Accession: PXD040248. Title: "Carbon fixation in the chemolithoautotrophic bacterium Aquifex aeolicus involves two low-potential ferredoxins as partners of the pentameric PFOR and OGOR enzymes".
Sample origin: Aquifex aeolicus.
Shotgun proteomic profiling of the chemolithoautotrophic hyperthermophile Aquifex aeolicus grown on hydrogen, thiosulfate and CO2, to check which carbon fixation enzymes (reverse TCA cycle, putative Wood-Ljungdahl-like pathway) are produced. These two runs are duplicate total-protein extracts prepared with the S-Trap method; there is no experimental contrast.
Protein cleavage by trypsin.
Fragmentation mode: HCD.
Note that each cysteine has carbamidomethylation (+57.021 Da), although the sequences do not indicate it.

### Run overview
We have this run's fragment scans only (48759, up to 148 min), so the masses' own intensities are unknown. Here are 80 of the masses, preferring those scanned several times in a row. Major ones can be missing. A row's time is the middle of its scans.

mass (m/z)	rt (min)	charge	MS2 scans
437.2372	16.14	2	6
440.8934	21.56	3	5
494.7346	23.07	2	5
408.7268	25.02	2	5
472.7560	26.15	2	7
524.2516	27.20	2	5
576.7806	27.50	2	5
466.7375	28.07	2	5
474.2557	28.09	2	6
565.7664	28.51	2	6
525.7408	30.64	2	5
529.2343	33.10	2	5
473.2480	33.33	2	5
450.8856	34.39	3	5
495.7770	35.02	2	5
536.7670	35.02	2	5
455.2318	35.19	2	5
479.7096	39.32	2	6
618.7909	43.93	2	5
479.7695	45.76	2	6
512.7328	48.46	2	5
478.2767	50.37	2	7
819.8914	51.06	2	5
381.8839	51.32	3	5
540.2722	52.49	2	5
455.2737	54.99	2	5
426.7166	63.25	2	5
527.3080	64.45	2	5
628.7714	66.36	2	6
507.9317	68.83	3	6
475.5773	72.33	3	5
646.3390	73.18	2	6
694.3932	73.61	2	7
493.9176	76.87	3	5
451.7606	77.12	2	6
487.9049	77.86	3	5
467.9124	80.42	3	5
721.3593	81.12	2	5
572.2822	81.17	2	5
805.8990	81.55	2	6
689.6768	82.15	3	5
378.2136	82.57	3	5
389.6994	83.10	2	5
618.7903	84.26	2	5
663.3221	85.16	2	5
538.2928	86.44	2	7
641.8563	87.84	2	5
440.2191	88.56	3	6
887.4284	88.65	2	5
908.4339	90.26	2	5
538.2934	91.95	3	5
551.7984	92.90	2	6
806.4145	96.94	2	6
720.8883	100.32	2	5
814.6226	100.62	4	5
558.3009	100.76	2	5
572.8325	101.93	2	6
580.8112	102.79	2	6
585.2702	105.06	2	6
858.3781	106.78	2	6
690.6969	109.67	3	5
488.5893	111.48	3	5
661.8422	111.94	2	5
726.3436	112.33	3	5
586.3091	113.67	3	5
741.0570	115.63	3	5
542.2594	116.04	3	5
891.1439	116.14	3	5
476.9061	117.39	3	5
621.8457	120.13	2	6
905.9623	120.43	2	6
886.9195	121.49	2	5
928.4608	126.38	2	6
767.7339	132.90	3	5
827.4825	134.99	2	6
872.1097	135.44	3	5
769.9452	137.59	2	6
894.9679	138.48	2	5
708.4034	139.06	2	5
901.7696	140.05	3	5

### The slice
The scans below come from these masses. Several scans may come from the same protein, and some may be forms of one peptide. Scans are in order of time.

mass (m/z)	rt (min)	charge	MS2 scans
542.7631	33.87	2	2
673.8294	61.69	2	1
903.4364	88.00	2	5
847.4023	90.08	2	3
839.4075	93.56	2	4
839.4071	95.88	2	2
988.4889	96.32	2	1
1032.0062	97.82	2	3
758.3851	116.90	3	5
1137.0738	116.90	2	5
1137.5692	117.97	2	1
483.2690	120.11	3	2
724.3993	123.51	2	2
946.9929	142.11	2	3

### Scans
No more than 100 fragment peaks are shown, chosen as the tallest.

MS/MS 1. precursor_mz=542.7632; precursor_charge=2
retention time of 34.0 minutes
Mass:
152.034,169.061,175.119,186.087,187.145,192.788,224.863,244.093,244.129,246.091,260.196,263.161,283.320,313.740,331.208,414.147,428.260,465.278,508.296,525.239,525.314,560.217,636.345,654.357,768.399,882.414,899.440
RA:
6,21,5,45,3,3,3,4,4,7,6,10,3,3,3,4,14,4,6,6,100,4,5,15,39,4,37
Possible sequences:
- GQMNEPPGVR | 99%
From: ATP synthase subunit beta (atpD, O67828)
Assigned peaks:
169.061	b2-NH3
175.119	y1
186.087	b2
244.093	internal NE
246.091	internal MN
263.161	y5^2
331.208	y3
414.147	b4-NH3
428.260	y4
525.314	y5
560.217	b5
636.345	y6-H2O
654.357	y6
768.399	y7
882.414	y8-NH3
899.440	y8

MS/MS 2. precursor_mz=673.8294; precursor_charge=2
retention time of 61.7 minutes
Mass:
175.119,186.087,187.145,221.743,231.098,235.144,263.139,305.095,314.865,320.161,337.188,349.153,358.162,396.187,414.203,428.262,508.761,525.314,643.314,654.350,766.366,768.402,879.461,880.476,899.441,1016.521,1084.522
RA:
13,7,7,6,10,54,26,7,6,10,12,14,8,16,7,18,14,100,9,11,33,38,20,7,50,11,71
Compared with scan 1, the neutral mass is about 262.13 Da heavier. The peaks in common include scan 1's y1, y4, y5, y7 and y8.
Possible sequences:
- VYGQMNEPPGVR | 99%
From: ATP synthase subunit beta (atpD, O67828)
Assigned peaks:
175.119	y1
186.087	internal GQ
235.144	a2
263.139	b2
320.161	b3
349.153	internal YGQ
428.262	y4
525.314	y5
768.402	y7
899.441	y8
1084.522	y10

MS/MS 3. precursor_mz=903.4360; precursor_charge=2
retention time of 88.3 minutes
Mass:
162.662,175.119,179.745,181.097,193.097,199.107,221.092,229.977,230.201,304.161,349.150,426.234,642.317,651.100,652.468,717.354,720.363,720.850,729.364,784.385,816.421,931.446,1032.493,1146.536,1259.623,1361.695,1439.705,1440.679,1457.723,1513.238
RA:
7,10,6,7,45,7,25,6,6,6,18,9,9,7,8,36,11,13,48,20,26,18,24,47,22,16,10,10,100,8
Possible sequences:
- GYQPTLNTDVGEVQER | 99%
From: ATP synthase subunit beta (atpD, O67828)
Assigned peaks:
175.119	y1
181.097	internal PT-H2O
193.097	a2
199.107	internal PT
221.092	b2
304.161	y2
349.150	b3
426.234	internal PTLN
717.354	y6
720.363	y13-H2O^2
720.850	y13-NH3^2
729.364	y13^2
784.385	y14-H2O^2
816.421	y7
931.446	y8
1032.493	y9
1146.536	b11
1259.623	y11
1439.705	y13-H2O
1457.723	y13

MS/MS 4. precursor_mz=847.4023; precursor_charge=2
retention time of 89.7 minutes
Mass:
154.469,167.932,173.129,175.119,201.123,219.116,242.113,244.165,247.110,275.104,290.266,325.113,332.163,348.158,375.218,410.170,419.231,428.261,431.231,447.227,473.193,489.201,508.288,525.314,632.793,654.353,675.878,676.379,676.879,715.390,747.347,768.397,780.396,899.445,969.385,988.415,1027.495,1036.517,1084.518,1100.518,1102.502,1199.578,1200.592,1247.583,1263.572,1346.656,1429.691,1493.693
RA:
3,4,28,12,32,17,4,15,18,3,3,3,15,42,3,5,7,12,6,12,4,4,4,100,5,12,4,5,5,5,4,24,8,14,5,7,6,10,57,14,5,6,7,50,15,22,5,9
Against scan 2, the neutral mass is about 347.15 Da heavier. Recurring here: scan 2's y1, y4, y5, y7, y8 and y10.
Possible sequences:
- TVM[Oxidation]VYGQMNEPPGVR | 99%
From: ATP synthase subunit beta (atpD, O67828)
Assigned peaks:
173.129	a2
175.119	y1
201.123	b2
219.116	internal VM[Oxidation]-CO
247.110	internal VM[Oxidation]
348.158	b3
419.231	a4
428.261	y4
447.227	b4
508.288	y5-NH3
525.314	y5
654.353	y6
747.347	y13^2
768.397	y7
899.445	y8
1027.495	y9
1084.518	y10
1247.583	y11
1346.656	y12
1429.691	y13-CH4SO
1493.693	y13

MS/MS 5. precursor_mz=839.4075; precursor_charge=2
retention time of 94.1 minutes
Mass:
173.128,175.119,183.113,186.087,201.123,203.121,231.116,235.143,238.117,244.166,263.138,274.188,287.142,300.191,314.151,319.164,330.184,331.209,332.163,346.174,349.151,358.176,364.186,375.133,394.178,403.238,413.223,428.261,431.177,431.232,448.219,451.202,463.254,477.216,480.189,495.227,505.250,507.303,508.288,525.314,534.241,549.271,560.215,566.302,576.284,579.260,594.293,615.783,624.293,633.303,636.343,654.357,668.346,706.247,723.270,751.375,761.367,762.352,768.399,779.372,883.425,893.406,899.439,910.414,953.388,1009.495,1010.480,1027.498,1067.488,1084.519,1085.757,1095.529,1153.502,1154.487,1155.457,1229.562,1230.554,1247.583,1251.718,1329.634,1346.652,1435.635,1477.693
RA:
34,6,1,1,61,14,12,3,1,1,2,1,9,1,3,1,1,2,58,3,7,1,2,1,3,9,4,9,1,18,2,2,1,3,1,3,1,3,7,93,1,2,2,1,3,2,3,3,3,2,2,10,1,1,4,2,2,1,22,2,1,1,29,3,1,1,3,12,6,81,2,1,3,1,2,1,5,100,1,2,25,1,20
Relative to scan 4, the neutral mass is about 15.99 Da lighter. Recurring here: scan 4's y5, y6, y7, y8, y9, y10, y11 and y12. Moved by the same mass: scan 4's b3 to 332.163, b4 to 431.232, y13 to 1477.693.
Possible sequences:
- TVMVYGQMNEPPGVR | 99%
From: ATP synthase subunit beta (atpD, O67828)
Assigned peaks:
173.128	a2
175.119	y1
183.113	b2-H2O
186.087	internal GQ
201.123	b2
203.121	internal VM-CO
231.116	internal VM
235.143	internal VY-CO
263.138	internal VY
274.188	y2
314.151	b3-H2O
330.184	internal VMV
331.209	y3
332.163	b3
349.151	internal YGQ
375.133	internal MNE
394.178	internal MVY
403.238	a4
413.223	b4-H2O
428.261	y4
431.232	b4
448.219	internal VYGQ
451.202	internal MVYG
480.189	internal YGQM
505.250	y9-H2O^2
508.288	y5-NH3
525.314	y5
566.302	a5
576.284	b5-H2O
594.293	b5
615.783	y11-NH3^2
624.293	y11^2
633.303	b6-H2O
636.343	y6-H2O
654.357	y6
751.375	y7-NH3
761.367	b7-H2O
762.352	b7-NH3
768.399	y7
779.372	b7
899.439	y8
910.414	b8
1009.495	y9-H2O
1010.480	y9-NH3
1027.498	y9
1067.488	y10-NH3
1084.519	y10
1153.502	b10
1229.562	y11-H2O
1230.554	y11-NH3
1247.583	y11
1329.634	y12-NH3
1346.652	y12
1477.693	y13

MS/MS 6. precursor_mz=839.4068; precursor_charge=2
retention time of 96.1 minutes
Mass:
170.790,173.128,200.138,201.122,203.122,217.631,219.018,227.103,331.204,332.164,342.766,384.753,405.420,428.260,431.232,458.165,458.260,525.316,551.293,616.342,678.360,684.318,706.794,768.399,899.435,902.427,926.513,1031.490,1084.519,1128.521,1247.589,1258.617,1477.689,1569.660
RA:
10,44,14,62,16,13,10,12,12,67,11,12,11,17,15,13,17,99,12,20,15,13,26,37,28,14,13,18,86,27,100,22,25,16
The same precursor as scan 5, but 2 min later. Shared peaks include that scan's y3, y4, y5, y7, y8, y10, y11 and y13.
Possible sequences:
- TVMVYGQMNEPPGVR | 99%
From: ATP synthase subunit beta (atpD, O67828)
Assigned peaks:
173.128	a2
201.122	b2
227.103	internal EP
331.204	y3
332.164	b3
428.260	y4
431.232	b4
525.316	y5
768.399	y7
899.435	y8
1084.519	y10
1247.589	y11
1477.689	y13

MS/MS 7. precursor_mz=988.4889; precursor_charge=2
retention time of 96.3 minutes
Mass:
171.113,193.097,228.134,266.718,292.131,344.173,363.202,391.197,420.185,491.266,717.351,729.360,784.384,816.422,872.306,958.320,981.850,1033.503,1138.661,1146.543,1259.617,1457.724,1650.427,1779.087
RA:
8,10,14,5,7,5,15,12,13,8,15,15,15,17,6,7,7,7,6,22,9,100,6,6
Relative to scan 3, the neutral mass is about 170.11 Da heavier. The peaks in common include scan 3's y7, y13 and y13^2. Shifted by that mass: that scan's b2 to 391.197 (b4 here).
Possible sequences:
- AVGYQPTLNTDVGEVQER | 90%
From: ATP synthase subunit beta (atpD, O67828)
Assigned peaks:
171.113	b2
228.134	b3
292.131	internal YQ
363.202	a4
391.197	b4
717.351	b7
729.360	y13^2
784.384	y14-H2O^2
816.422	y7
1146.543	y10
1259.617	b12
1457.724	y13

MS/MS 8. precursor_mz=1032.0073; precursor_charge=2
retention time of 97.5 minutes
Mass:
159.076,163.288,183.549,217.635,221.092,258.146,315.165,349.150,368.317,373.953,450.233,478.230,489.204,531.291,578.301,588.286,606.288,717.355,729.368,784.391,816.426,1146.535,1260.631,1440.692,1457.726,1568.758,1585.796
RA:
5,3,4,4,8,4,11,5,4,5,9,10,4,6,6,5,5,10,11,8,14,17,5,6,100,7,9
Against scan 7, the neutral mass is about 87.04 Da heavier. The peaks in common include that scan's y7, y10, y13 and y13^2. Moved by the same mass: scan 7's b2 to 258.146 (b3 here), b3 to 315.165 (b4 here), b4 to 478.230 (b5 here).
Possible sequences:
- SAVGYQPTLNTDVGEVQER | 99%
From: ATP synthase subunit beta (atpD, O67828)
Assigned peaks:
159.076	b2
221.092	internal GY
258.146	b3
315.165	b4
349.150	internal GYQ
450.233	a5
478.230	b5
531.291	y4
588.286	b6-H2O
606.288	b6
717.355	y6
729.368	y13^2
784.391	y14-H2O^2
816.426	y7
1146.535	y10
1440.692	y13-NH3
1457.726	y13
1568.758	y14-NH3
1585.796	y14

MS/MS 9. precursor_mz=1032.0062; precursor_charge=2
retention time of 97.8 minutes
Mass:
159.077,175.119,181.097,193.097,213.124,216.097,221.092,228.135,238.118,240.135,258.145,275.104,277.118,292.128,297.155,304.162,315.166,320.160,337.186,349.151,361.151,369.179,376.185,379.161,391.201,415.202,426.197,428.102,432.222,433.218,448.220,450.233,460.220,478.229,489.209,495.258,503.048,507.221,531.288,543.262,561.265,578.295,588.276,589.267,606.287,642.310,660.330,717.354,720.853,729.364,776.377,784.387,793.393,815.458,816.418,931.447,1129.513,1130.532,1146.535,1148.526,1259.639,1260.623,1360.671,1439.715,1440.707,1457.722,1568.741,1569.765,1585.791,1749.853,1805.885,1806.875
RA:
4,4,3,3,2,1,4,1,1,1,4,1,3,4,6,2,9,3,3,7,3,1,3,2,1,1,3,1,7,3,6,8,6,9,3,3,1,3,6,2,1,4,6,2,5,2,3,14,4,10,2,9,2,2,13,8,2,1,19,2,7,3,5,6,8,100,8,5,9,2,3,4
The same precursor as scan 8 and at about the same time. Recurring here: scan 8's b6, y4, y6, y7, y10, y13, y13^2 and y14.
Possible sequences:
- SAVGYQPTLNTDVGEVQER | 99%
From: ATP synthase subunit beta (atpD, O67828)
Assigned peaks:
159.077	b2
175.119	y1
193.097	internal GY-CO
216.097	internal NT
221.092	internal GY
228.135	internal LN
240.135	b3-H2O
258.145	b3
292.128	internal YQ
297.155	b4-H2O
304.162	y2
315.166	b4
320.160	internal VGY
349.151	internal GYQ
432.222	y3
448.220	internal VGYQ
450.233	a5
460.220	b5-H2O
478.229	b5
531.288	y4
578.295	a6
588.276	b6-H2O
589.267	b6-NH3
606.287	b6
642.310	internal PTLNTD
660.330	y5
717.354	y6
720.853	y13-NH3^2
729.364	y13^2
784.387	y14-H2O^2
793.393	y14^2
816.418	y7
931.447	y8
1129.513	y10-NH3
1146.535	y10
1360.671	y12
1439.715	y13-H2O
1440.707	y13-NH3
1457.722	y13
1568.741	y14-NH3
1585.791	y14

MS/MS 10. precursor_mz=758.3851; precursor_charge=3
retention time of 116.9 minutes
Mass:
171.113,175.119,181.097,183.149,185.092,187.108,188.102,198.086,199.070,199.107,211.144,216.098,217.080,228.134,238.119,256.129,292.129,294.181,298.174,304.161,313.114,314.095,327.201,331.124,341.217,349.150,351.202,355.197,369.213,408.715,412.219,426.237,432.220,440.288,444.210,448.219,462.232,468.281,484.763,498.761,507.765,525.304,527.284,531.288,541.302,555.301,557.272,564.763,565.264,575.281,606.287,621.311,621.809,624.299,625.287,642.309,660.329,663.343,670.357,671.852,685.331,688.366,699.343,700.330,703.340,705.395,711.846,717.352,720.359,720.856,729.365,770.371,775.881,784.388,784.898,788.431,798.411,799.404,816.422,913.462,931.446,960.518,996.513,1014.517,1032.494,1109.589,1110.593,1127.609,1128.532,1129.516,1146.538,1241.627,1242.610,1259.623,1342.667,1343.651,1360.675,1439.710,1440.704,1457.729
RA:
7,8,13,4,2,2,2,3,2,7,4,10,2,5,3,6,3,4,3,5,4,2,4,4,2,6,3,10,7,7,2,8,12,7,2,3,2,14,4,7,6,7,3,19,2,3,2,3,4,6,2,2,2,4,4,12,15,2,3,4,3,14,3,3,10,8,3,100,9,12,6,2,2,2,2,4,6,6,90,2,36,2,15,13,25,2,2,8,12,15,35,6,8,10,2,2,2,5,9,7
Relative to scan 8, this peptide measures about 210.13 Da heavier. Shared peaks include scan 8's y4, y6, y10 and y13^2. Shifted by that mass: that scan's b2 to 369.213 (b4 here), b3 to 468.281 (b5 here), b4 to 525.304 (b6 here), b5 to 688.366 (b7 here), b6 to 816.422 (b8 here).
Possible sequences:
- LPSAVGYQPTLNTDVGEVQER | 99%
From: ATP synthase subunit beta (atpD, O67828)
Assigned peaks:
171.113	internal AV
175.119	y1
181.097	internal PT-H2O
183.149	a2
185.092	internal PS
188.102	internal NT-CO
198.086	internal NT-H2O
199.070	internal TD-H2O
199.107	internal PT
211.144	b2
216.098	internal NT
217.080	internal TD
228.134	internal LN
238.119	internal PSA-H2O
256.129	internal PSA
292.129	internal YQ
298.174	b3
304.161	y2
313.114	internal NTD-H2O
331.124	internal NTD
341.217	a4
349.150	internal GYQ
351.202	b4-H2O
355.197	internal PSAV
369.213	b4
408.715	y7^2
412.219	internal PSAVG
426.237	internal PTLN
432.220	y3
440.288	a5
444.210	internal LNTD
448.219	internal VGYQ
468.281	b5
525.304	b6
527.284	internal PTLNT
531.288	y4
564.763	y10-H2O^2
565.264	y10-NH3^2
575.281	internal PSAVGY
621.311	y11-H2O^2
621.809	y11-H2O^2 iso1
642.309	internal PTLNTD
660.329	y5
670.357	b7-H2O
688.366	b7
699.343	y6-H2O
700.330	y6-NH3
717.352	y6
720.359	y13-H2O^2
720.856	y13-NH3^2
729.365	y13^2
784.388	y14-H2O^2
788.431	a8
798.411	b8-H2O
799.404	b8-NH3
816.422	b8
931.446	y8
996.513	b10-H2O
1014.517	b10
1032.494	y9
1109.589	b11-H2O
1110.593	b11-H2O iso1
1127.609	b11
1128.532	y10-H2O
1129.516	y10-NH3
1146.538	y10
1259.623	y11
1342.667	y12-H2O
1343.651	y12-NH3
1360.675	y12
1439.710	b14-H2O
1440.704	b14-NH3
1457.729	b14

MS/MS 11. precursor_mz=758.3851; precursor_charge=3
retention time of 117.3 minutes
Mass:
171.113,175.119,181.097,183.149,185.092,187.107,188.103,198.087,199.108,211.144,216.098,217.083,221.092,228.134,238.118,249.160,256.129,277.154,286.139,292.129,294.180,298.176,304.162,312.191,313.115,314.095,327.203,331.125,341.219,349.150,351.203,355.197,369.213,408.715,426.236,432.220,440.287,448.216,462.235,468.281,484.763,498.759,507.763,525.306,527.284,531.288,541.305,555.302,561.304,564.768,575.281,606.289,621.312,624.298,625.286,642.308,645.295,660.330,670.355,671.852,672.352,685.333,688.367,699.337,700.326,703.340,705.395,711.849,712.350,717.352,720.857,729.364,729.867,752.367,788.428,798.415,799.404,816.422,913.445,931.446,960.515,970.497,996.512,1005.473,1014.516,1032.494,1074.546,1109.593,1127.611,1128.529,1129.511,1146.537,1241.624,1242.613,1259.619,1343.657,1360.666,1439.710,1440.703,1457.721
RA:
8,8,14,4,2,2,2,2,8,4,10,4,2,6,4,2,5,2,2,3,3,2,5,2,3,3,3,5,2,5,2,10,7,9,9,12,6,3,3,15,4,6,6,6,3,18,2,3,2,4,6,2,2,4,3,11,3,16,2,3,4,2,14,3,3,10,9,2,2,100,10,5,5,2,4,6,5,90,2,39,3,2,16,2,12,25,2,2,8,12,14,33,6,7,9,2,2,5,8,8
Same precursor as scan 10 and at about the same time. Shared peaks include that scan's y6, y7^2, y8, y9, y10, y11, y12 and y13^2.
Possible sequences:
- LPSAVGYQPTLNTDVGEVQER | 99%
From: ATP synthase subunit beta (atpD, O67828)
Assigned peaks:
171.113	internal AV
175.119	y1
181.097	internal PT-H2O
183.149	a2
185.092	internal PS
188.103	internal NT-CO
198.087	internal NT-H2O
199.108	internal PT
211.144	b2
216.098	internal NT
217.083	internal TD
221.092	internal GY
228.134	internal LN
238.118	internal PSA-H2O
256.129	internal PSA
286.139	internal VGE
292.129	internal YQ
294.180	internal PTL-H2O
298.176	b3
304.162	y2
312.191	internal PTL
313.115	internal NTD-H2O
331.125	internal NTD
341.219	a4
349.150	internal GYQ
351.203	b4-H2O
355.197	internal PSAV
369.213	b4
408.715	y7^2
426.236	internal PTLN
432.220	y3
440.287	a5
448.216	internal VGYQ
468.281	b5
525.306	b6
527.284	internal PTLNT
531.288	y4
564.768	y10-H2O^2
575.281	internal PSAVGY
621.312	y11-H2O^2
642.308	internal PTLNTD
660.330	y5
670.355	b7-H2O
688.367	b7
699.337	y6-H2O
700.326	y6-NH3
717.352	y6
720.857	y13-NH3^2
729.364	y13^2
729.867	y13^2 iso1
788.428	a8
798.415	b8-H2O
799.404	b8-NH3
816.422	b8
931.446	y8
996.512	b10-H2O
1014.516	b10
1032.494	y9
1109.593	b11-H2O
1127.611	b11
1128.529	y10-H2O
1129.511	y10-NH3
1146.537	y10
1259.619	y11
1360.666	y12
1439.710	b14-H2O
1440.703	b14-NH3
1457.721	b14

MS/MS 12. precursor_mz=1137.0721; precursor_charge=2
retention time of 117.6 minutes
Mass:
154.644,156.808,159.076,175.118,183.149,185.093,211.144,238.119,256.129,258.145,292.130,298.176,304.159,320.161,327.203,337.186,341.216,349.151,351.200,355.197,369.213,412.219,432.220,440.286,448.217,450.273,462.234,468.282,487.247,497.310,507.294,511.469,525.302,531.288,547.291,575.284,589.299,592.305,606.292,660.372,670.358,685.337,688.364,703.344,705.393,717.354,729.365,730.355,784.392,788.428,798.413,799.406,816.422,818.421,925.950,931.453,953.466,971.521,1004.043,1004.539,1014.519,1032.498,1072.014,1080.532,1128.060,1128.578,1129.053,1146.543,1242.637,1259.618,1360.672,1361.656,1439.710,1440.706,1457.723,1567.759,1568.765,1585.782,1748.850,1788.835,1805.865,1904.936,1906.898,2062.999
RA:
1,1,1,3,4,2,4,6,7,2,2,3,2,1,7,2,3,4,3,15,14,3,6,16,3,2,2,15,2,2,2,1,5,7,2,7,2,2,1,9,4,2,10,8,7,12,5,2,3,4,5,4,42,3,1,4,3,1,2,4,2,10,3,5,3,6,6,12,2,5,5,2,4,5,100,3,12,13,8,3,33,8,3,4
The same neutral mass as scan 10, in a different charge state. Recurring here: that scan's y4, y6, y8, y9, y10, y11, y12 and y13^2.
Possible sequences:
- LPSAVGYQPTLNTDVGEVQER | 99%
From: ATP synthase subunit beta (atpD, O67828)
Assigned peaks:
159.076	internal SA
175.118	y1
183.149	a2
185.093	internal PS
211.144	b2
238.119	internal PSA-H2O
256.129	internal PSA
258.145	internal SAV
292.130	internal YQ
298.176	b3
304.159	y2
320.161	internal VGY
341.216	a4
349.151	internal GYQ
351.200	b4-H2O
355.197	internal PSAV
369.213	b4
412.219	internal PSAVG
432.220	y3
440.286	a5
448.217	internal VGYQ
450.273	b5-H2O
468.282	b5
497.310	a6
507.294	b6-H2O
525.302	b6
531.288	y4
575.284	internal PSAVGY
660.372	a7
670.358	b7-H2O
688.364	b7
717.354	y6
729.365	y13^2
784.392	y14-H2O^2
788.428	a8
798.413	b8-H2O
799.406	b8-NH3
816.422	b8
931.453	y8
1014.519	b10
1032.498	y9
1072.014	y20-NH3^2
1080.532	y20^2
1128.060	precursor-H2O^2
1146.543	y10
1259.618	y11
1360.672	y12
1439.710	b14-H2O
1440.706	b14-NH3
1457.723	b14
1567.759	y14-H2O
1568.765	y14-NH3
1585.782	y14
1748.850	y15
1788.835	y16-NH3
1805.865	y16
1904.936	y17
2062.999	y19

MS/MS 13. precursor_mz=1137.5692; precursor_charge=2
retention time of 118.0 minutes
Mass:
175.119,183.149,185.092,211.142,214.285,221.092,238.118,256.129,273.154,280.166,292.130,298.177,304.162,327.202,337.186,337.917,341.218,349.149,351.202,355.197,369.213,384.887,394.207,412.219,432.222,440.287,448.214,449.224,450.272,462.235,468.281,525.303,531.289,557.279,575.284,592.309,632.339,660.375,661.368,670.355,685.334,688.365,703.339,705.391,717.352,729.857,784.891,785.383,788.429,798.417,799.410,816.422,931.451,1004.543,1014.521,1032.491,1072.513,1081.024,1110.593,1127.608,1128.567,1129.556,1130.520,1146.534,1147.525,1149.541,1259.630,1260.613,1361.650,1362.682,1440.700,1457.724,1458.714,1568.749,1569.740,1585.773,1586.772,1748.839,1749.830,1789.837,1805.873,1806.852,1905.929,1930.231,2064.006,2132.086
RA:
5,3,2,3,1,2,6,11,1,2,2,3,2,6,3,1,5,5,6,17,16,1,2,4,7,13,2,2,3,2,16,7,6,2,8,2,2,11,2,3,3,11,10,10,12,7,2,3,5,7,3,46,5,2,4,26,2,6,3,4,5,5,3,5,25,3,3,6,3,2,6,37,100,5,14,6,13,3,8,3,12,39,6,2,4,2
Relative to scan 10, this peptide measures about 0.99 Da heavier. The peaks in common include that scan's b11, y1, y2, y3, y4, y6, y8 and y9. Moved by the same mass, divided by the ion's charge: scan 10's b14 to 1458.714, y10 to 1147.525, y11 to 1260.613, y12 to 1361.650, y13^2 to 729.857.
Possible sequences:
- LPSAVGYQPTLN[Deamidated]TDVGEVQER | 99%
From: ATP synthase subunit beta (atpD, O67828)
Assigned peaks:
175.119	y1
183.149	a2
185.092	internal PS
211.142	b2
221.092	internal GY
238.118	internal PSA-H2O
256.129	internal PSA
280.166	b3-H2O
292.130	internal YQ
298.177	b3
304.162	y2
341.218	a4
349.149	internal GYQ
351.202	b4-H2O
355.197	internal PSAV
369.213	b4
412.219	internal PSAVG
432.222	y3
440.287	a5
450.272	b5-H2O
468.281	b5
525.303	b6
531.289	y4
575.284	internal PSAVGY
660.375	a7
670.355	b7-H2O
688.365	b7
717.352	y6
729.857	y13^2
784.891	y14-H2O^2
785.383	y14-NH3^2
788.429	a8
798.417	b8-H2O
799.410	b8-NH3
816.422	b8
931.451	y8
1014.521	b10
1032.491	y9
1072.513	y20-NH3^2
1081.024	y20^2
1110.593	b11-NH3
1127.608	b11
1128.567	precursor-H2O^2
1147.525	y10
1260.613	y11
1361.650	y12
1440.700	b14-H2O
1458.714	b14
1568.749	y14-H2O
1569.740	y14-NH3
1586.772	y14
1749.830	y15
1789.837	y16-NH3
1806.852	y16
1905.929	y17
2064.006	y19

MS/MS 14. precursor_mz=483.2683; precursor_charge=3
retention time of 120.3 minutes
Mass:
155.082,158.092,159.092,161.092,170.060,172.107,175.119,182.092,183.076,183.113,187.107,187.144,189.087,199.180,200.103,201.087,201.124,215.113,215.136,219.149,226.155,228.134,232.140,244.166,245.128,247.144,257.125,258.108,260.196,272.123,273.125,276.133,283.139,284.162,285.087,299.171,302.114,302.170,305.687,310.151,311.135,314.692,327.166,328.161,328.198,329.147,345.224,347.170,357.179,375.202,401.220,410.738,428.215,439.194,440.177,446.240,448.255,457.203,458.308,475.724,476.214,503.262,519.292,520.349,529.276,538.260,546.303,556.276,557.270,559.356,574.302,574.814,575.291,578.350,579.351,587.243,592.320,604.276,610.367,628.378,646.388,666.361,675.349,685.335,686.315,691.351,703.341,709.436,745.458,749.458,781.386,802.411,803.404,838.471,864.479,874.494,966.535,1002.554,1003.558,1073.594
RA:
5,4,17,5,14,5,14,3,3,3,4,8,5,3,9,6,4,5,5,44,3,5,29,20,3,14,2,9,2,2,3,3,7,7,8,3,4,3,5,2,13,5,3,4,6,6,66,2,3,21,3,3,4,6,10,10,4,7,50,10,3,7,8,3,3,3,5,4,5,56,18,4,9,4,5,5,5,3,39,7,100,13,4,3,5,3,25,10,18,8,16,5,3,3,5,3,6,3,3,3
Possible sequences:
- FVQAGAEVSTLLGR | 99%
From: ATP synthase subunit beta (atpD, O67828)
Assigned peaks:
158.092	y1-NH3
161.092	internal ST-CO
172.107	internal QA-CO
175.119	y1
183.076	internal AE-H2O
187.107	internal VS
189.087	internal ST
200.103	internal QA
201.087	internal AE
215.113	y2-NH3
219.149	a2
228.134	internal VQ
232.140	y2
247.144	b2
257.125	internal QAG
258.108	internal GAE
284.162	internal STL-H2O
299.171	internal VQA
302.170	internal STL
314.692	y6-H2O^2
328.161	internal QAGA
328.198	y3-NH3
329.147	internal AGAE
345.224	y3
357.179	internal GAEV
375.202	b3
401.220	y12^3
446.240	b4
458.308	y4
503.262	b5
546.303	a6
557.270	b6-NH3
559.356	y5
574.302	b6
592.320	y12-H2O^2
628.378	y6-H2O
646.388	y6
675.349	a7
685.335	b7-H2O
686.315	b7-NH3
703.341	b7
745.458	y7
802.411	b8
874.494	y8
1002.554	y10
1003.558	y10 iso1
1073.594	y11
Apparently also in the isolation window: WDFAGFPK, charge 2, m/z 484.24; its peaks: y2 244.166, b2 302.114, y4 448.255, y5 519.292, y6 666.361, y7 781.386

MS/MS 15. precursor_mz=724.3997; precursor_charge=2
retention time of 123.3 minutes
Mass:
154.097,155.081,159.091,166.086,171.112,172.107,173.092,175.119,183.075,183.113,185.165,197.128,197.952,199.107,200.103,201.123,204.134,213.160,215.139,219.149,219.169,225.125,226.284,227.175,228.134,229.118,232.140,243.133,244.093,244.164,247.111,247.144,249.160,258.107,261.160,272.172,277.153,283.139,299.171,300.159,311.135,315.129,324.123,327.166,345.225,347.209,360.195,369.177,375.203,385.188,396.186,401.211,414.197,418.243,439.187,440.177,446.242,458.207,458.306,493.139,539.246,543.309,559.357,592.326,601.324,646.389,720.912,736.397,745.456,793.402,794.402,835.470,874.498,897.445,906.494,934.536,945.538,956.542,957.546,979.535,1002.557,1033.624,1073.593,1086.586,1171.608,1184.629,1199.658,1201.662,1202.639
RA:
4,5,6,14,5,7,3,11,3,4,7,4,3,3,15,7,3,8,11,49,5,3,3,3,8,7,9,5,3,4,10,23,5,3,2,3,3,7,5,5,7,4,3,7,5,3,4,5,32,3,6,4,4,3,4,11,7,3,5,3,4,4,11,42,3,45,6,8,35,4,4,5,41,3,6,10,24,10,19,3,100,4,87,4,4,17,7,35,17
The same neutral mass as scan 14, in a different charge state, but 3 min later. Recurring here: scan 14's y3, y4, y5, y6, y7, y8, y10 and y11.
Possible sequences:
- FVQAGAEVSTLLGR | 99%
From: ATP synthase subunit beta (atpD, O67828)
Assigned peaks:
171.112	internal LG
172.107	internal QA-CO
175.119	y1
197.128	internal TL-H2O
200.103	internal QA
201.123	internal EV-CO
215.139	internal TL
219.149	a2
227.175	internal LL
228.134	internal VQ
229.118	internal EV
232.140	y2
247.144	b2
258.107	internal GAE
299.171	internal VQA
345.225	y3
347.209	a3
375.203	b3
418.243	a4
446.242	b4
458.306	y4
559.357	y5
592.326	y12-H2O^2
601.324	y12^2
646.389	y6
745.456	y7
874.498	y8
945.538	y9
1002.557	y10
1073.593	y11
1184.629	y12-NH3
1201.662	y12

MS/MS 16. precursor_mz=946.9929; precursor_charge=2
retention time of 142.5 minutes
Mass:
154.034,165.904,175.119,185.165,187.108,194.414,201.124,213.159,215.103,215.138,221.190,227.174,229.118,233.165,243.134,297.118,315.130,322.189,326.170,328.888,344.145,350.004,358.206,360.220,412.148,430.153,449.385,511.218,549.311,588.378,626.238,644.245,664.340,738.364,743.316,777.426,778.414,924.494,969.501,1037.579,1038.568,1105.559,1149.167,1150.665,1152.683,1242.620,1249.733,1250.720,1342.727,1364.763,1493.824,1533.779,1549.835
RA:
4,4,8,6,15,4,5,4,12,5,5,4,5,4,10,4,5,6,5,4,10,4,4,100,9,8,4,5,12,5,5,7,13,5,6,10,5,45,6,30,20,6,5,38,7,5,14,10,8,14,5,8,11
Possible sequences:
- DVEGQDVLIFIDNIFR | 99%
From: ATP synthase subunit beta (atpD, O67828)
Assigned peaks:
175.119	y1
185.165	internal VL-CO
187.108	a2
201.124	internal VE-CO
213.159	internal VL
215.103	b2
227.174	internal LI
229.118	internal VE
297.118	internal EGQ-H2O
315.130	internal EGQ
322.189	y2
344.145	b3
511.218	b5-H2O
549.311	y4
626.238	b6-H2O
644.245	b6
664.340	y5
743.316	b7
777.426	y6
924.494	y7
969.501	b9
1037.579	y8
1150.665	y9
1249.733	y10
1364.763	y11
1549.835	y13

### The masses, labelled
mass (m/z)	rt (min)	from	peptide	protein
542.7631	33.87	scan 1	GQMNEPPGVR	atpD
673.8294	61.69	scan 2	VYGQMNEPPGVR	atpD
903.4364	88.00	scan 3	GYQPTLNTDVGEVQER	atpD
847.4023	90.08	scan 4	TVM[Oxidation]VYGQMNEPPGVR	atpD
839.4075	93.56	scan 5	TVMVYGQMNEPPGVR	atpD
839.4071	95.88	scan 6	TVMVYGQMNEPPGVR	atpD
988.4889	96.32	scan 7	AVGYQPTLNTDVGEVQER	atpD
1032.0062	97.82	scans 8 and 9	SAVGYQPTLNTDVGEVQER	atpD
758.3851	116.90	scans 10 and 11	LPSAVGYQPTLNTDVGEVQER	atpD
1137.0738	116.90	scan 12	LPSAVGYQPTLNTDVGEVQER	atpD
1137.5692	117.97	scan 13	LPSAVGYQPTLN[Deamidated]TDVGEVQER	atpD
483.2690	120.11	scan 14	FVQAGAEVSTLLGR	atpD
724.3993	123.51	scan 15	FVQAGAEVSTLLGR	atpD
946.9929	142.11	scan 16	DVEGQDVLIFIDNIFR	atpD

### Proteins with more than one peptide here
- Scans 1, 2, 3, 4, 5, 6, 7, 8, 9, 10, 11, 12, 13, 14, 15 and 16: 9 peptides of ATP synthase subunit beta (atpD, O67828). These scans cover residues 216-230 and 246-296 of its 478 residues.